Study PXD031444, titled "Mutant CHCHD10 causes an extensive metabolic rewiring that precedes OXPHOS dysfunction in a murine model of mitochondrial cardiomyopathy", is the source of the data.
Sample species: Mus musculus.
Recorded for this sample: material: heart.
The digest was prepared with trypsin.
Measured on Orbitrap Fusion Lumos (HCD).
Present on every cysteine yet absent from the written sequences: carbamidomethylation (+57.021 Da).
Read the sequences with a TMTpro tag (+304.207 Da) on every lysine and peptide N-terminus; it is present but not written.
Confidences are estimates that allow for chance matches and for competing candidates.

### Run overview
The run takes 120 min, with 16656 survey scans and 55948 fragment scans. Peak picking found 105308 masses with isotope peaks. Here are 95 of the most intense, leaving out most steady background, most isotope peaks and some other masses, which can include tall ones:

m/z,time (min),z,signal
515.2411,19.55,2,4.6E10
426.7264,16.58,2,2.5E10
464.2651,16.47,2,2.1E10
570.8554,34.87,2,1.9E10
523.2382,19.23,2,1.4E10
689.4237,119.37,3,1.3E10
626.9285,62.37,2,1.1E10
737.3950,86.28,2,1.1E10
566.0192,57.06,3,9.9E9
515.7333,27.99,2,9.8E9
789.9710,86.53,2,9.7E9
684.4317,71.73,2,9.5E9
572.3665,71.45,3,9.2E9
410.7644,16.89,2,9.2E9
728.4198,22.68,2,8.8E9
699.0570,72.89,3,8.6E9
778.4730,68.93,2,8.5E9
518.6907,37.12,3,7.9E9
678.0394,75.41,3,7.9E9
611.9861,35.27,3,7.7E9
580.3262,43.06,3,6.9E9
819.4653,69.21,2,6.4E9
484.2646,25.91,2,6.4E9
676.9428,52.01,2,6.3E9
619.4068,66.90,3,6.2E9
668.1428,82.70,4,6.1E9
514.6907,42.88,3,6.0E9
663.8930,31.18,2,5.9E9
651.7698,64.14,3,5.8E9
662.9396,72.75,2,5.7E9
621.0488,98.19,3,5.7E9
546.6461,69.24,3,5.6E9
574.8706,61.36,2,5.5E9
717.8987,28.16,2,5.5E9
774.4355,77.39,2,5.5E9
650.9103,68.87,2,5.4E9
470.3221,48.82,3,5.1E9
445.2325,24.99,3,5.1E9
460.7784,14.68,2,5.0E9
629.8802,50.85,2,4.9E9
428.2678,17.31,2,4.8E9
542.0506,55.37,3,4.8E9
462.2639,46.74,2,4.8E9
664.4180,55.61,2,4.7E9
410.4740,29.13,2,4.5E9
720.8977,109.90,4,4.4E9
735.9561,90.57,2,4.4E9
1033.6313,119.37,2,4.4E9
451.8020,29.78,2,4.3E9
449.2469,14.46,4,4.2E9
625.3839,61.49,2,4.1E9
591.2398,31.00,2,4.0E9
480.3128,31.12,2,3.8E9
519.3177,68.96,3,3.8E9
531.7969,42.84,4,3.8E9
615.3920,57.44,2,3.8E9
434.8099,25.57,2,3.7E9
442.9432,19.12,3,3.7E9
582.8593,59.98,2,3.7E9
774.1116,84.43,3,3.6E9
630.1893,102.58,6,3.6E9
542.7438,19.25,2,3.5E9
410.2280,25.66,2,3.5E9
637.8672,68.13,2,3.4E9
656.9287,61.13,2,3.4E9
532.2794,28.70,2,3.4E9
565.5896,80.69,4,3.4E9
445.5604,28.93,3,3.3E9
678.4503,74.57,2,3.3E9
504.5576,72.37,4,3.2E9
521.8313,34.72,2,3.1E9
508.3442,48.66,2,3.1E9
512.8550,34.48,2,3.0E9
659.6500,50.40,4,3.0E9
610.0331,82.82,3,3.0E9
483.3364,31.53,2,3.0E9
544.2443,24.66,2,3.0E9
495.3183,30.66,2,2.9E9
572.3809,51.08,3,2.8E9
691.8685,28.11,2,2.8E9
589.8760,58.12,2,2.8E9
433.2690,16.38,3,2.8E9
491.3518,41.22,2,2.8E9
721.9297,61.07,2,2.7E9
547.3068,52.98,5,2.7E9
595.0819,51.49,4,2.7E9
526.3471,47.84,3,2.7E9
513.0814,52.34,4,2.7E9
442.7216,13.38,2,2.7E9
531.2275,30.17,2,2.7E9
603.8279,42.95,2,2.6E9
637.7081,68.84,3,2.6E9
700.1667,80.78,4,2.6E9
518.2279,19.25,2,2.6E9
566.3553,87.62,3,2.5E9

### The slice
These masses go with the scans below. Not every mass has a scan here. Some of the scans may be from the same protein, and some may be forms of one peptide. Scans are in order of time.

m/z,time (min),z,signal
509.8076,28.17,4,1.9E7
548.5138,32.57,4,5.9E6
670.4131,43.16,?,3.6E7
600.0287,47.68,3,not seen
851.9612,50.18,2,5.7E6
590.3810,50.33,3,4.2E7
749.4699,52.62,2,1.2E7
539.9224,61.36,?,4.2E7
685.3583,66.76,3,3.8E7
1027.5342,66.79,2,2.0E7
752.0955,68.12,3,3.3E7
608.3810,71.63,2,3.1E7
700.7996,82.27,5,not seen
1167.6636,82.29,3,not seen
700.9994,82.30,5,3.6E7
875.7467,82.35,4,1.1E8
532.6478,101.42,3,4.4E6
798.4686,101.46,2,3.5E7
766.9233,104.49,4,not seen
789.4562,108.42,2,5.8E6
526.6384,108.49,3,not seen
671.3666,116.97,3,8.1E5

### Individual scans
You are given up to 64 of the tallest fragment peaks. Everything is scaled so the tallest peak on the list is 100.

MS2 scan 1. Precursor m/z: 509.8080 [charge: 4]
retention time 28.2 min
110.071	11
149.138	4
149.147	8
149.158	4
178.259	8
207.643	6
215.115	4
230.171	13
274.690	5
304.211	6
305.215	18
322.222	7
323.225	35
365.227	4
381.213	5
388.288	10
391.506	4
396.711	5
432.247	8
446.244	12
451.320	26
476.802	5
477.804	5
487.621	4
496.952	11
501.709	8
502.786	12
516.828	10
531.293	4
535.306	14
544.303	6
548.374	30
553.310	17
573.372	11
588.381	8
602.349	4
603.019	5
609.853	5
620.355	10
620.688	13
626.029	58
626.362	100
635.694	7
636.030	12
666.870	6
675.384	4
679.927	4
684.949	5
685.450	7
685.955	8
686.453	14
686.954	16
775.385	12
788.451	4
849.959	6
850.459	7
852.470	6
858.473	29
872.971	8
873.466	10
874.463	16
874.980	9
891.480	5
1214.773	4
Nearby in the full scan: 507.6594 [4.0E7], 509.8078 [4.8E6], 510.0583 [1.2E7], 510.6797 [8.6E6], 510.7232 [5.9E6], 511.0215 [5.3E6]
Labelled peaks:
274.690  y2++
305.215  whole tag
396.711  b5++
446.244  b6++
451.320  y1
496.952  b11+++
502.786  b7++
516.828  y6++
544.303  b8-H2O++
548.374  y2
553.310  b8++
573.372  y7++
609.853  b9++
666.870  b10++
679.927  y10++
775.385  b5-NH3
788.451  y12++
873.466  b6-H2O
891.480  b6
Suggested sequence: RGCGGVITLNRPK [99%]

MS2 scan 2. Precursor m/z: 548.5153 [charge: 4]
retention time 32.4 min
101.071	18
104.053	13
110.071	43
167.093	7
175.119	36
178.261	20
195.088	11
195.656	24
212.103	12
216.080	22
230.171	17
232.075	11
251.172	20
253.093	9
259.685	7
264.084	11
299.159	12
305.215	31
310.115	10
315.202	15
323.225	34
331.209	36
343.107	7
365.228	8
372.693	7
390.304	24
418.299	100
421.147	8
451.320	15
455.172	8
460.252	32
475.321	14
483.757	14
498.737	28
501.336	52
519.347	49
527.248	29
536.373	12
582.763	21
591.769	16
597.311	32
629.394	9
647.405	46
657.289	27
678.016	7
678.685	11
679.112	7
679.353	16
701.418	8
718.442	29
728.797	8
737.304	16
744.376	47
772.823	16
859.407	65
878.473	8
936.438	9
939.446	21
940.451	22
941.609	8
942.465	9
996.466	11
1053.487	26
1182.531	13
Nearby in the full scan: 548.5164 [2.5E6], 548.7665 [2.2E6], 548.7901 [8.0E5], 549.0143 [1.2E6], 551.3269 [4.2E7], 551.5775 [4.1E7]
Labelled peaks:
101.071  immonium Q
104.053  immonium M
110.071  immonium H
167.093  int GH-CO
175.119  y1
195.088  int GH
232.075  int AC
253.093  int HD
299.159  y5++
305.215  whole tag
310.115  int GHD
331.209  y3
372.693  y6++
390.304  a1
418.299  b1
455.172  int MEGH
460.252  y4
498.737  y8++
501.336  b2-H2O
519.347  b2
527.248  y9++
582.763  y10-H2O++
591.769  y10++
597.311  y5
629.394  b3-H2O
647.405  b3
657.289  y11++
701.418  b4-NH3
718.442  b4
728.797  y12-NH3++
737.304  y12++
744.376  y6
772.823  y13++
859.407  y7
878.473  b5
996.466  y8
1053.487  y9
1182.531  y10
Suggested sequence: ITQACMEGHDFHEGVR [99%]

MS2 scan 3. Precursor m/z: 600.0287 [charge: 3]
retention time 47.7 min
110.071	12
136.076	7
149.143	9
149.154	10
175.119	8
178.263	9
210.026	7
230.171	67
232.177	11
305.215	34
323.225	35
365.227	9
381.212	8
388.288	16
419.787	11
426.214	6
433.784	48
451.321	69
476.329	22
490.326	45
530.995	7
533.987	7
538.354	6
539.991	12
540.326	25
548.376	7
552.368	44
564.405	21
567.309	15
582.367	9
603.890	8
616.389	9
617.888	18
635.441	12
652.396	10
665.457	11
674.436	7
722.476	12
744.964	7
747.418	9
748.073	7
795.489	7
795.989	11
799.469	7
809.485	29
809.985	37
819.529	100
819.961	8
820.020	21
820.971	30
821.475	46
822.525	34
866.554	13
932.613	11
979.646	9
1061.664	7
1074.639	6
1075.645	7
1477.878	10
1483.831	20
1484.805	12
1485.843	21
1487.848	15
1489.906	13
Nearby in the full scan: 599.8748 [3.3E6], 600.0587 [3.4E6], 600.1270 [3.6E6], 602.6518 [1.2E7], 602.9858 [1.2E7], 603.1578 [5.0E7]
Labelled peaks:
305.215  whole tag
451.321  y1
538.354  y2
567.309  b2
616.389  y5++
652.396  y3
799.469  y4
Suggested sequence: FDKFNSK [90%]
Apparently also in the isolation window: KELPSALK, charge 3, m/z 600.06; its peaks: y2 564.405, y3 635.441, y4 722.476, y5 819.529, y6 932.613, b3 979.646

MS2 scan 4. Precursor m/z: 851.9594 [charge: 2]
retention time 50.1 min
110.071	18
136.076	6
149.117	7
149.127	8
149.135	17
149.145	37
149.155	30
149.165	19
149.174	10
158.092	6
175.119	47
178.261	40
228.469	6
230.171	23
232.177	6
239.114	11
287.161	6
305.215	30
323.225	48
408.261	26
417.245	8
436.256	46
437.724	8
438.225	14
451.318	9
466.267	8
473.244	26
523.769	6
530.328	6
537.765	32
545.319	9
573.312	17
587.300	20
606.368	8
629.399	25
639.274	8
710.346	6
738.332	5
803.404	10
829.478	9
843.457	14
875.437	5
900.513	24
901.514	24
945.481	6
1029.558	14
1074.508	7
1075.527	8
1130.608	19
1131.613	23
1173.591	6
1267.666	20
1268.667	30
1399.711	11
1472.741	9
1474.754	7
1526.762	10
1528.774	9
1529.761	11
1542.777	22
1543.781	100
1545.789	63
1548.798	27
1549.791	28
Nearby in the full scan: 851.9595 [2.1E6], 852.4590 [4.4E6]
Labelled peaks:
110.071  immonium H
158.092  y1-NH3
175.119  y1
305.215  whole tag
408.261  a1
417.245  y3
436.256  b1
473.244  b6++
530.328  y4
537.765  b7++
545.319  a2
573.312  b2
587.300  b8++
629.399  y5
803.404  b4
829.478  y7
843.457  p-NH3++
900.513  y8
901.514  y8 13C
945.481  b6
1029.558  y9
1130.608  y10
1131.613  y10 13C
1173.591  b8
1267.666  y11
1268.667  b9-H2O
Suggested sequence: MHTEAAEVLLER [99%]

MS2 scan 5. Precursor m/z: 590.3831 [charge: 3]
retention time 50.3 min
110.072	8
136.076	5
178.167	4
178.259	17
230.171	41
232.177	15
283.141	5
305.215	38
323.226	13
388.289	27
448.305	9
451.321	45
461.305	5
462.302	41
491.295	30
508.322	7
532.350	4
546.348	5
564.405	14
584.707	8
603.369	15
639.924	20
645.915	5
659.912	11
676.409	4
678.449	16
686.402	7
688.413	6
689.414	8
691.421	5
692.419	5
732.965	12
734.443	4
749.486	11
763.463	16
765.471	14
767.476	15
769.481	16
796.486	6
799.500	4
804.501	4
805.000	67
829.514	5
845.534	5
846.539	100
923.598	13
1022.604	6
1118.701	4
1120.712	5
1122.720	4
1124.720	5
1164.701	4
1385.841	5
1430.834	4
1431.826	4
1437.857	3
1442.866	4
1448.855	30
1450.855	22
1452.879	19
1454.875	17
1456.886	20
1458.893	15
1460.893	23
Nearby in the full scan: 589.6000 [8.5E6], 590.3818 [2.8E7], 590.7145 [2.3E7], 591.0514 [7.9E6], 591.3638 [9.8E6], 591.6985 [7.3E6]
Labelled peaks:
283.141  int PAN
305.215  whole tag
451.321  y1
462.302  b2++
491.295  b1
546.348  b4++
564.405  y2
584.707  p-NH3+++
603.369  b5++
639.924  y6++
659.912  b6++
678.449  y3
749.486  y4
829.514  y5-NH3
846.539  y5
923.598  b2
Suggested sequence: WKPANLK [99%]

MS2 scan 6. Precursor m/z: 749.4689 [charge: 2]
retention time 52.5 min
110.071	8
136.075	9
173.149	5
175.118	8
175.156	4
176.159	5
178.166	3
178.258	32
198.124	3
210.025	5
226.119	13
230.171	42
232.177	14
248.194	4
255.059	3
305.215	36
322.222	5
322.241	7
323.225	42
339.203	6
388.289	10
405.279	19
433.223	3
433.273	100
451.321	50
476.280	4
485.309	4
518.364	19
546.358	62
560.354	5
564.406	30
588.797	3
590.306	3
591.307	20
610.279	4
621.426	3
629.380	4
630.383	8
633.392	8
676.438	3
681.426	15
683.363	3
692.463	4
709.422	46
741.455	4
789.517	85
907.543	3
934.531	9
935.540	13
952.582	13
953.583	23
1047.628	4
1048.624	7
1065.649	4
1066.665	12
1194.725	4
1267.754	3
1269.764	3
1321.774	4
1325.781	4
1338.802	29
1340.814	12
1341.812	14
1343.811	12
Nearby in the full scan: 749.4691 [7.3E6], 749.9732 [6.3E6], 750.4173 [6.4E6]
Labelled peaks:
136.075  immonium Y
198.124  int PQ-CO
226.119  int PQ
305.215  whole tag
339.203  int PQL
405.279  a1
433.273  b1
451.321  y1
518.364  a2
546.358  b2
564.406  y2
681.426  a3
692.463  y3
709.422  b3
789.517  y4
934.531  b5
952.582  y5
Suggested sequence: QIYPQLK [99%]

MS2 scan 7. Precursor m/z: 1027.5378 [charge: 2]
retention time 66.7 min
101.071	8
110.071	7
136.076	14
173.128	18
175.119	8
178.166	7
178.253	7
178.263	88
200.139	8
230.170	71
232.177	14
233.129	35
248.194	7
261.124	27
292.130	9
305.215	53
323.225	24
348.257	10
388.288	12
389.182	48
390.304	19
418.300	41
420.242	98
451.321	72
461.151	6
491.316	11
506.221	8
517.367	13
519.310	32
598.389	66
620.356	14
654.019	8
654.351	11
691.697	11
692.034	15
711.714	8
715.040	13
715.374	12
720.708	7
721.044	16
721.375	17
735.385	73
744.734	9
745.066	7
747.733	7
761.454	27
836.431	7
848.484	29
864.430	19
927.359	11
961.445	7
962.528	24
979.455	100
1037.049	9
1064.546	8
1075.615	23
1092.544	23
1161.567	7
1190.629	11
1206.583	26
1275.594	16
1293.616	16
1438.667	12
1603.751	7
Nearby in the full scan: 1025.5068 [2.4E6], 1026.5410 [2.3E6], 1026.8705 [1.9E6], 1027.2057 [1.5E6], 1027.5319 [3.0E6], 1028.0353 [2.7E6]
Labelled peaks:
136.076  immonium Y
305.215  whole tag
420.242  b1
451.321  y1
461.151  int TDED
491.316  a2
519.310  b2
598.389  y2
620.356  b3
735.385  b4
761.454  y3
836.431  a5
848.484  y4
864.430  b5
961.445  b6-H2O
962.528  y5
979.455  b6
1064.546  a7
1075.615  y6
1092.544  b7
1190.629  y7
1206.583  b8
1275.594  b9-H2O
1293.616  b9
1438.667  b10-H2O
1603.751  b11
Suggested sequence: DVTDEDLNSYFK [99%]

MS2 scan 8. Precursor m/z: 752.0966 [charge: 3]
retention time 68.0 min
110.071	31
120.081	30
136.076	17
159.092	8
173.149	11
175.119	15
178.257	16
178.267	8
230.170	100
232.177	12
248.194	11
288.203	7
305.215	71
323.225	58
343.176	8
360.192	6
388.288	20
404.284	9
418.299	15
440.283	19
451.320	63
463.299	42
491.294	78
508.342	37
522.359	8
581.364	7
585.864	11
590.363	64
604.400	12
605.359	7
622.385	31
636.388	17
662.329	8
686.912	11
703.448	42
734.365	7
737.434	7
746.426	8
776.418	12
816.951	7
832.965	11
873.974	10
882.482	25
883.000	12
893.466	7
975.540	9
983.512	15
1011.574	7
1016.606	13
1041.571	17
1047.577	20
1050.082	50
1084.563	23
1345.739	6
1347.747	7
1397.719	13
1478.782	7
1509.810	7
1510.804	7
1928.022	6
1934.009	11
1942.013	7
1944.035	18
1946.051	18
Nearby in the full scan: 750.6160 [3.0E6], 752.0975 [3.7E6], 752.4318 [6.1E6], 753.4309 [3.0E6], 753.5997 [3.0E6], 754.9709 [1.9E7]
Labelled peaks:
110.071  immonium H
159.092  immonium W
305.215  whole tag
451.320  y1
463.299  a1
491.294  b1
590.363  b2
703.448  b3
746.426  p-NH3+++
776.418  y10++
832.965  y11++
873.974  y12-NH3++
893.466  b12-H2O++
Suggested sequence: WVLEHRNQLEGHK [45%]

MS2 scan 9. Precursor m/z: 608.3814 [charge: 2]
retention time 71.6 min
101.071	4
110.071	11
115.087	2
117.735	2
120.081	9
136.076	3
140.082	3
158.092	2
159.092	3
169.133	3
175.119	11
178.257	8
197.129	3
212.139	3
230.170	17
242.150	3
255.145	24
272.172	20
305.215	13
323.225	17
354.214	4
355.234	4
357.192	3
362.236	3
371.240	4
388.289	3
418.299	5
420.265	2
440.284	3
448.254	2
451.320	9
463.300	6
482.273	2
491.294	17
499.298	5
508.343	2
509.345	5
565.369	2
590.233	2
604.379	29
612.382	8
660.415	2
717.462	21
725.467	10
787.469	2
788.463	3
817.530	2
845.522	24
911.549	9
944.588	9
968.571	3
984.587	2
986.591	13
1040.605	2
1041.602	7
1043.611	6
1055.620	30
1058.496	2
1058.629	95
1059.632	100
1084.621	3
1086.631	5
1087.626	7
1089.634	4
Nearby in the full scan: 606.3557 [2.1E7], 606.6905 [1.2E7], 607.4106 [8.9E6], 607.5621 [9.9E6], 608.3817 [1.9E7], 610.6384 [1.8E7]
Labelled peaks:
101.071  immonium Q
158.092  y1-NH3
159.092  immonium W
175.119  y1
255.145  y2-NH3
272.172  y2
305.215  whole tag
354.214  y3-NH3
355.234  int IIQ
371.240  y3
463.300  a1
482.273  y4-NH3
491.294  b1
499.298  y4
604.379  b2
612.382  y5
717.462  b3
725.467  y6
817.530  a4
845.522  b4
944.588  b5
Suggested sequence: WIIQVPR [99%]

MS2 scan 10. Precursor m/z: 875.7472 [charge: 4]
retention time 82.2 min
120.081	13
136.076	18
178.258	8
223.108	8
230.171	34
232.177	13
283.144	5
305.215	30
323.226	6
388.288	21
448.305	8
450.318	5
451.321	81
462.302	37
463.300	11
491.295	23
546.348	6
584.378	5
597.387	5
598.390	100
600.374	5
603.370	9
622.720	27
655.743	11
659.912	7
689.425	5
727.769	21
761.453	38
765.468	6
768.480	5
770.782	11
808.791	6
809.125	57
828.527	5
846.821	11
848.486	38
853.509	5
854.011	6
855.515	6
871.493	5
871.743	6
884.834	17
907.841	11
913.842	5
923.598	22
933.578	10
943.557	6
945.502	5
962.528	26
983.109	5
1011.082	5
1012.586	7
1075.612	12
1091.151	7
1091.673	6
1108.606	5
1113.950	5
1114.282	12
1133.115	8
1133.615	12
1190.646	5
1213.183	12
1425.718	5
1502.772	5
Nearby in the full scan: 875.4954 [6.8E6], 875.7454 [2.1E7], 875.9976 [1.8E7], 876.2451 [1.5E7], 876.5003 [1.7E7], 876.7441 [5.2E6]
Against scan 7, this peptide measures about 1445.90 Da heavier. The peaks in common include that scan's y1, y2, y3, y4, y5, y6 and y7.
Labelled peaks:
120.081  immonium F
136.076  immonium Y
305.215  whole tag
451.321  y1
462.302  b2++
463.300  a1
491.295  b1
546.348  b4++
584.378  b7+++
598.390  y2
603.370  b5++
622.720  b8+++
655.743  b9+++
659.912  b6++
689.425  b10+++
727.769  b11+++
761.453  y3
770.782  b12+++
809.125  b13+++
828.527  int PANLK
846.821  b14+++
848.486  y4
871.493  p-NH3++++
871.743  p-NH3++++ 13C
884.834  b15+++
913.842  b16+++
923.598  b2
933.578  b8++
943.557  int PANLKD
945.502  y5-NH3
962.528  y5
983.109  b9++
1075.612  y6
1091.151  b11++
1190.646  y7
1213.183  b13++
Suggested sequence: WKPANLKDVTDEDLNSYFK [99%]

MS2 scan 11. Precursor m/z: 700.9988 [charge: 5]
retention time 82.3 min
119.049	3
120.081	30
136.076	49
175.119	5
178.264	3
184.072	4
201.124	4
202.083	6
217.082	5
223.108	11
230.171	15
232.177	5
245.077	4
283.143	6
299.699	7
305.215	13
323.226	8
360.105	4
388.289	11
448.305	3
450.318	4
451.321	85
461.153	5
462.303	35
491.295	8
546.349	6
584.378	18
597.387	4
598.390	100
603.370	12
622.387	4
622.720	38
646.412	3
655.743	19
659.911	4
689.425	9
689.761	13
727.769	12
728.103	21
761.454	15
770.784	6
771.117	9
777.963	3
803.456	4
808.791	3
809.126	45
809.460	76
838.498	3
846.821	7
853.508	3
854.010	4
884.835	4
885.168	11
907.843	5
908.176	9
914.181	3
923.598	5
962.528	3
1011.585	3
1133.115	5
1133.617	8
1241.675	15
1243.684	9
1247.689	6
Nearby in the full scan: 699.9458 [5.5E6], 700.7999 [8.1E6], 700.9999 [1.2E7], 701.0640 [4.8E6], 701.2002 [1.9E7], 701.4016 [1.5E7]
Labelled peaks:
120.081  immonium F
136.076  immonium Y
184.072  int NS-H2O
201.124  int VT
202.083  int NS
217.082  int TD
245.077  int DE
283.143  int PAN
299.699  y2++
305.215  whole tag
360.105  int DED
451.321  y1
461.153  int TDED
462.303  b2++
491.295  b1
546.349  b4++
584.378  b7+++
598.390  y2
603.370  b5++
622.720  b8+++
655.743  b9+++
659.911  b6++
689.425  b10+++
689.761  b10+++ 13C
727.769  b11+++
728.103  b11+++ 13C
761.454  y3
770.784  b12+++
771.117  b12+++ 13C
809.126  b13+++
809.460  b13+++ 13C
846.821  b14+++
884.835  b15+++
885.168  b15+++ 13C
923.598  b2
962.528  y5
Suggested sequence: WKPANLKDVTDEDLNSYFK picked at isotope +1 [99%]

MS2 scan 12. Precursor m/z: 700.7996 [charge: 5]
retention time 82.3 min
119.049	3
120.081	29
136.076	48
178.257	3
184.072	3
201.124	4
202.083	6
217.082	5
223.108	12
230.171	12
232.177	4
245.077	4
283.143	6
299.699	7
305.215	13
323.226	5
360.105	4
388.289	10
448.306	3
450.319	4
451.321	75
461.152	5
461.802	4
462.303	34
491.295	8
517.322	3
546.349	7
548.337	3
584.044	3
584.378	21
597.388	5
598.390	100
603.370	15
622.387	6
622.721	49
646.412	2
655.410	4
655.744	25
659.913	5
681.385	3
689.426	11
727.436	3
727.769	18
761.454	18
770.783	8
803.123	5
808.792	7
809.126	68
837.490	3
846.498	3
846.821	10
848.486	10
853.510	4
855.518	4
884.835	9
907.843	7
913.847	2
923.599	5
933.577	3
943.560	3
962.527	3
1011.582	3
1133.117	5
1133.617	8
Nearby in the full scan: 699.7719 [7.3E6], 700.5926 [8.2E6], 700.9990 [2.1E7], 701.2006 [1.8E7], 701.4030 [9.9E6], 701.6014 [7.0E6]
Same neutral mass as scan 10, in a different charge state and at about the same time. The peaks in common include scan 10's b14+++, b15+++, b16+++, y1, y2, y3, y4 and y5.
Labelled peaks:
120.081  immonium F
136.076  immonium Y
184.072  int NS-H2O
201.124  int VT
202.083  int NS
217.082  int TD
245.077  int DE
283.143  int PAN
299.699  y2++
305.215  whole tag
360.105  int DED
451.321  y1
461.152  int TDED
462.303  b2++
491.295  b1
546.349  b4++
548.337  int KD
584.378  b7+++
598.390  y2
603.370  b5++
622.721  b8+++
655.744  b9+++
659.913  b6++
689.426  b10+++
727.769  b11+++
761.454  y3
770.783  b12+++
809.126  b13+++
846.821  b14+++
848.486  y4
884.835  b15+++
913.847  b16+++
923.599  b2
933.577  b8++
943.560  int PANLKD
962.527  y5
Suggested sequence: WKPANLKDVTDEDLNSYFK [99%]

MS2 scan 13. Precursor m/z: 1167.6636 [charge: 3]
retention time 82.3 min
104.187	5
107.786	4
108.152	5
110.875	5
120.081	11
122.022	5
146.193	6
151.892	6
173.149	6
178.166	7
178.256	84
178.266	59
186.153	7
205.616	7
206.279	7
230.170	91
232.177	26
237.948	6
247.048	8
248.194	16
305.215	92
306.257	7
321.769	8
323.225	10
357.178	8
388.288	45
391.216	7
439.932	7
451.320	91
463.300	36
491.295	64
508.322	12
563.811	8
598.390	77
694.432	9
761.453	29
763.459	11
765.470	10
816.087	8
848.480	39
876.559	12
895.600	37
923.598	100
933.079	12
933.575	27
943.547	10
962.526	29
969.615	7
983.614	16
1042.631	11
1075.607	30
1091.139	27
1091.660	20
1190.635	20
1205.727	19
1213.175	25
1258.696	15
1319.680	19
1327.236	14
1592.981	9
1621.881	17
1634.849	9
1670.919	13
Labelled peaks:
120.081  immonium F
305.215  whole tag
451.320  y1
463.300  a1
491.295  b1
598.390  y2
761.453  y3
848.480  y4
895.600  a2
923.598  b2
933.575  b8++
943.547  int PANLKD
962.526  y5
1075.607  y6
1091.139  b11++
1190.635  y7
1205.727  b5
1213.175  b13++
1319.680  y8
Suggested sequence: WKPANLKDVTDEDLNSYFK picked at isotope +1 [99%]

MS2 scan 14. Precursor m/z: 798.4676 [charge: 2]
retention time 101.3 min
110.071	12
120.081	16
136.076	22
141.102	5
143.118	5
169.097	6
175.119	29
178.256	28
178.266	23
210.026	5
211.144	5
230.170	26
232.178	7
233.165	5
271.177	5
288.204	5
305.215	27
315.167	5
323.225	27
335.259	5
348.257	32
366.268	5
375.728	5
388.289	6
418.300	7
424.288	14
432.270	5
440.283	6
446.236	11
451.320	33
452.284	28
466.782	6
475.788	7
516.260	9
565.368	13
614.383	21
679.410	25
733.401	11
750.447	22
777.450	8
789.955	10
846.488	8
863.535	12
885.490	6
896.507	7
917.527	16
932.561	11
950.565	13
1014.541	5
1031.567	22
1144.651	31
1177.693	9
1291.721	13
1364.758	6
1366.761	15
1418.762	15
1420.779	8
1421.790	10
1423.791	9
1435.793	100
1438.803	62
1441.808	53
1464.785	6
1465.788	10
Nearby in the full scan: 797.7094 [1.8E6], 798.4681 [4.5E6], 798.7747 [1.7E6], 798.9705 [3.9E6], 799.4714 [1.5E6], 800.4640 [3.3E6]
Labelled peaks:
120.081  immonium F
175.119  y1
271.177  y2-NH3
288.204  y2
305.215  whole tag
315.167  int SLN
424.288  a1
452.284  b1
516.260  y4-NH3
565.368  b2
679.410  b3
733.401  y6
750.447  b4
789.955  p-NH3++
846.488  y7
863.535  b5
917.527  y8
932.561  b6-H2O
950.565  b6
1014.541  y9-NH3
1031.567  y9
1144.651  y10
1177.693  b8
Suggested sequence: FLNALSLNMIR [99%]

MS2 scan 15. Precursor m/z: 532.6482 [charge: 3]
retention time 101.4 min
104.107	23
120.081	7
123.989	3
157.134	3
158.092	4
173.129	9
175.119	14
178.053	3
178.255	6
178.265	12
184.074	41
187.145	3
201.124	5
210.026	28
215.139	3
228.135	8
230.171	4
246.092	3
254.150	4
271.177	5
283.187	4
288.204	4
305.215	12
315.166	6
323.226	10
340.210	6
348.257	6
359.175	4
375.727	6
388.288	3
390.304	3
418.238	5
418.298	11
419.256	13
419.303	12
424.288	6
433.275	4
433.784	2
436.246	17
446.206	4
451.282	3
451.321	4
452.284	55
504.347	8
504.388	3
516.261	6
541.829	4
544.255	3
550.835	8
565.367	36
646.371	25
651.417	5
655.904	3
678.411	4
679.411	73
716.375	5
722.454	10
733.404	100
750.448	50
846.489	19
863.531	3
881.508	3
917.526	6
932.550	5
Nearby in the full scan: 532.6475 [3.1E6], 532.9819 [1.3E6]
The same neutral mass as scan 14, in a different charge state and at about the same time. Shared peaks include scan 14's b3, b4, b5, y1, y2, y6, y7 and y8.
Labelled peaks:
120.081  immonium F
158.092  y1-NH3
173.129  int LS-CO
175.119  y1
201.124  int LS
228.135  int LN
246.092  int NM
271.177  y2-NH3
288.204  y2
305.215  whole tag
315.166  int SLN
359.175  int LNM
424.288  a1
446.206  int SLNM
452.284  b1
516.261  y4-NH3
565.367  b2
646.371  y5
651.417  a3
679.411  b3
716.375  y6-NH3
722.454  a4
733.404  y6
750.448  b4
846.489  y7
863.531  b5
917.526  y8
932.550  b6-H2O
Suggested sequence: FLNALSLNMIR [99%]

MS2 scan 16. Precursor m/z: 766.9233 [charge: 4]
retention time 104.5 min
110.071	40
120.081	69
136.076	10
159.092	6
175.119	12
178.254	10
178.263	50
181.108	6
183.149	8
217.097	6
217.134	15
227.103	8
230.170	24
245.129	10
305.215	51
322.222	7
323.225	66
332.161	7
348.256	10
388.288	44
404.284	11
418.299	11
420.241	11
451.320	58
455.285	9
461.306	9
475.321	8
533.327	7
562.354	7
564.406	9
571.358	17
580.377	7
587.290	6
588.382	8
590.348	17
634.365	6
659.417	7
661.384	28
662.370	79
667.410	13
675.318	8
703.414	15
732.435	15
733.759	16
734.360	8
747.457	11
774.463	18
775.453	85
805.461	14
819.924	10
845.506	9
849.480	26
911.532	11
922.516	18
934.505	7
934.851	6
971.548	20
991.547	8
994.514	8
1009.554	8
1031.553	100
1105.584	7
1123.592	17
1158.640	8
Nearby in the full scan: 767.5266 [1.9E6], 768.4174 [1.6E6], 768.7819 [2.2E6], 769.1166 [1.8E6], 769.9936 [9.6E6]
Labelled peaks:
120.081  immonium F
136.076  immonium Y
175.119  y1
217.134  int PF-CO
227.103  int PE
245.129  int PF
305.215  whole tag
332.161  int PFS
420.241  b1
533.327  b2
571.358  y5
580.377  int FK
662.370  b3
667.410  int SFK
732.435  y10++
747.457  a4
775.453  b4
805.461  y7
849.480  y12++
911.532  int PFSFK
922.516  b5
934.505  y8
971.548  y14++
991.547  b6-H2O
1009.554  b6
1031.553  y9
1105.584  b7-H2O
1123.592  b7
Suggested sequence: DLELFSNPFSFKPEYAPISVR [99%]

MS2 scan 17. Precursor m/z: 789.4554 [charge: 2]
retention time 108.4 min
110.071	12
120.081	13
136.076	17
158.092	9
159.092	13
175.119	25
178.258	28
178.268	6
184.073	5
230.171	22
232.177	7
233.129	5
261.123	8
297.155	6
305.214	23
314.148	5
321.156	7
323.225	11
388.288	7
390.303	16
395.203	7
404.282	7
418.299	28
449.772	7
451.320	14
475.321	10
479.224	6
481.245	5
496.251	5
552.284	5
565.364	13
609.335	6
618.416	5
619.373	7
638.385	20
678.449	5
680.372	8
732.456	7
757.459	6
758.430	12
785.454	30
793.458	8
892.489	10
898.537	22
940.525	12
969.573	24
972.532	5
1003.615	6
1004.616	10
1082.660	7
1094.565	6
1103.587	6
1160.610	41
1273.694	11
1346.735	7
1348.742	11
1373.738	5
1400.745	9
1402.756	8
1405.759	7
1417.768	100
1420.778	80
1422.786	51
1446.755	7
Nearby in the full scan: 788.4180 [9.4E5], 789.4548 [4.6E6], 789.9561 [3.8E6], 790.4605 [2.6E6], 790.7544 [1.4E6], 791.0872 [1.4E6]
Labelled peaks:
120.081  immonium F
136.076  immonium Y
158.092  y1-NH3
175.119  y1
305.214  whole tag
321.156  y2-NH3
390.303  a1
395.203  y3
418.299  b1
475.321  b2
479.224  y4-NH3
481.245  int GYFL
496.251  y4
609.335  y5
638.385  b3
680.372  y6
757.459  a4
785.454  b4
793.458  y7
898.537  b5
940.525  y8
969.573  b6
1082.660  b7
1103.587  y9
1160.610  y10
Suggested sequence: LGYFLALTGYR [99%]

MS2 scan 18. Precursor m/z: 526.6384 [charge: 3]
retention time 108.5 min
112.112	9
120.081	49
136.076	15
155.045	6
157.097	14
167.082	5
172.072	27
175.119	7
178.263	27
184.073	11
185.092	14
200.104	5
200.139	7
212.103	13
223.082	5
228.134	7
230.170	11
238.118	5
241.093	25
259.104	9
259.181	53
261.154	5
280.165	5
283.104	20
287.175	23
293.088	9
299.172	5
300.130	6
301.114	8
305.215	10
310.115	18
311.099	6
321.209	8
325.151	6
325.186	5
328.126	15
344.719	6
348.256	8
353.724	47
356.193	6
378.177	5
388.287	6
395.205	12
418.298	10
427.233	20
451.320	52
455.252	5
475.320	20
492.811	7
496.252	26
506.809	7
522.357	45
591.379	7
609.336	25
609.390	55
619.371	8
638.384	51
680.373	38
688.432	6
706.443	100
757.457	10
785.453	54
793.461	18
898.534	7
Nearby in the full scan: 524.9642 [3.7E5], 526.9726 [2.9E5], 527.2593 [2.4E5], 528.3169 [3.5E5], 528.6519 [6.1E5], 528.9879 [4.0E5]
The same neutral mass as scan 17, in a different charge state and at about the same time. Recurring here: that scan's b4, b5, y1, y3, y4, y5, y6 and y7.
Labelled peaks:
120.081  immonium F
136.076  immonium Y
175.119  y1
305.215  whole tag
378.177  y3-NH3
395.205  y3
418.298  b1
475.320  b2
496.252  y4
609.336  y5
638.384  b3
680.373  y6
757.457  a4
785.453  b4
793.461  y7
898.534  b5
Suggested sequence: LGYFLALTGYR [99%]

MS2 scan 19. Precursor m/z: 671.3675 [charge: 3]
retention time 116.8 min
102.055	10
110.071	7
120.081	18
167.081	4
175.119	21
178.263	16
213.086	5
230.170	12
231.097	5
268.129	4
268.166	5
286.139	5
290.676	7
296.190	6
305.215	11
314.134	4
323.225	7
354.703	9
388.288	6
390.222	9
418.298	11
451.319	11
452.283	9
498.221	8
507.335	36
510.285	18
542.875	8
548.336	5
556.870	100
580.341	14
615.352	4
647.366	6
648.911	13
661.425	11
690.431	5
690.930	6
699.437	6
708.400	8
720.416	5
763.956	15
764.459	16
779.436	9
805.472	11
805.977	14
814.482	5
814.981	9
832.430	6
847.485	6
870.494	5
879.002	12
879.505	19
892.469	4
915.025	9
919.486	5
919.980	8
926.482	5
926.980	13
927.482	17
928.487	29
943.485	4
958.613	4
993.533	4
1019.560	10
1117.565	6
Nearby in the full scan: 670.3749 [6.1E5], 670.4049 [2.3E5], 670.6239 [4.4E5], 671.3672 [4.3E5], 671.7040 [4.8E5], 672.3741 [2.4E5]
Labelled peaks:
102.055  immonium E
120.081  immonium F
175.119  y1
296.190  y4++
305.215  whole tag
452.283  b1
510.285  y8++
580.341  b2
708.400  b3
720.416  y5
779.436  b4
832.430  y6-NH3
919.486  b13++
919.980  b13++ 13C
993.533  b6
1019.560  y8
1117.565  y9-NH3
Suggested sequence: FQQAVDAVEEFLRR [99%]

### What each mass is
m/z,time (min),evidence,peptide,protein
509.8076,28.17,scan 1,RGCGGVITLNRPK,Hibch
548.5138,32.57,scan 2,ITQACMEGHDFHEGVR,Hibch
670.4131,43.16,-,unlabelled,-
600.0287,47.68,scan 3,FDKFNSK,Ampd3
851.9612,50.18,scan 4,MHTEAAEVLLER,Hibch
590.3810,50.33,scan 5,WKPANLK,Hibch
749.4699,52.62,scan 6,QIYPQLK,Hibch
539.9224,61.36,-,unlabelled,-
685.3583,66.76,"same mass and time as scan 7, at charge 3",DVTDEDLNSYFK,Hibch
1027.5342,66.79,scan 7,DVTDEDLNSYFK,Hibch
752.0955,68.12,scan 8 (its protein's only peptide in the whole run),WVLEHRNQLEGHK (only a guess),"Dxo, if the peptide is right (rests on one peptide)"
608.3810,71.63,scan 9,WIIQVPR,Ampd3
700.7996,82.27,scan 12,WKPANLKDVTDEDLNSYFK,Hibch
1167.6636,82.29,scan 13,WKPANLKDVTDEDLNSYFK picked at isotope +1,Hibch
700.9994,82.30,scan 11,WKPANLKDVTDEDLNSYFK picked at isotope +1,Hibch
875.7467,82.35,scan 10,WKPANLKDVTDEDLNSYFK,Hibch
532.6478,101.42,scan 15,FLNALSLNMIR,Hibch
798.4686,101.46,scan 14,FLNALSLNMIR,Hibch
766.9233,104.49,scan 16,DLELFSNPFSFKPEYAPISVR,Epm2aip1
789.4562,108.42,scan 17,LGYFLALTGYR,Hibch
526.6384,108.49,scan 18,LGYFLALTGYR,Hibch
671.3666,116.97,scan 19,FQQAVDAVEEFLRR,Glyr1

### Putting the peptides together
- Scans 1, 2, 4, 5, 6, 7, 10, 11, 12, 13, 14, 15, 17 and 18: 9 peptides of 3-hydroxyisobutyryl-CoA hydrolase, mitochondrial (Hibch, Q8QZS1). These scans cover residues 30-72, 190-200, 331-346 and 358-376 of its 385 residues.
- Scans 3 and 9: 2 peptides of AMP deaminase 3 (Ampd3, O08739). These scans cover residues 385-391 and 468-474 of its 766 residues.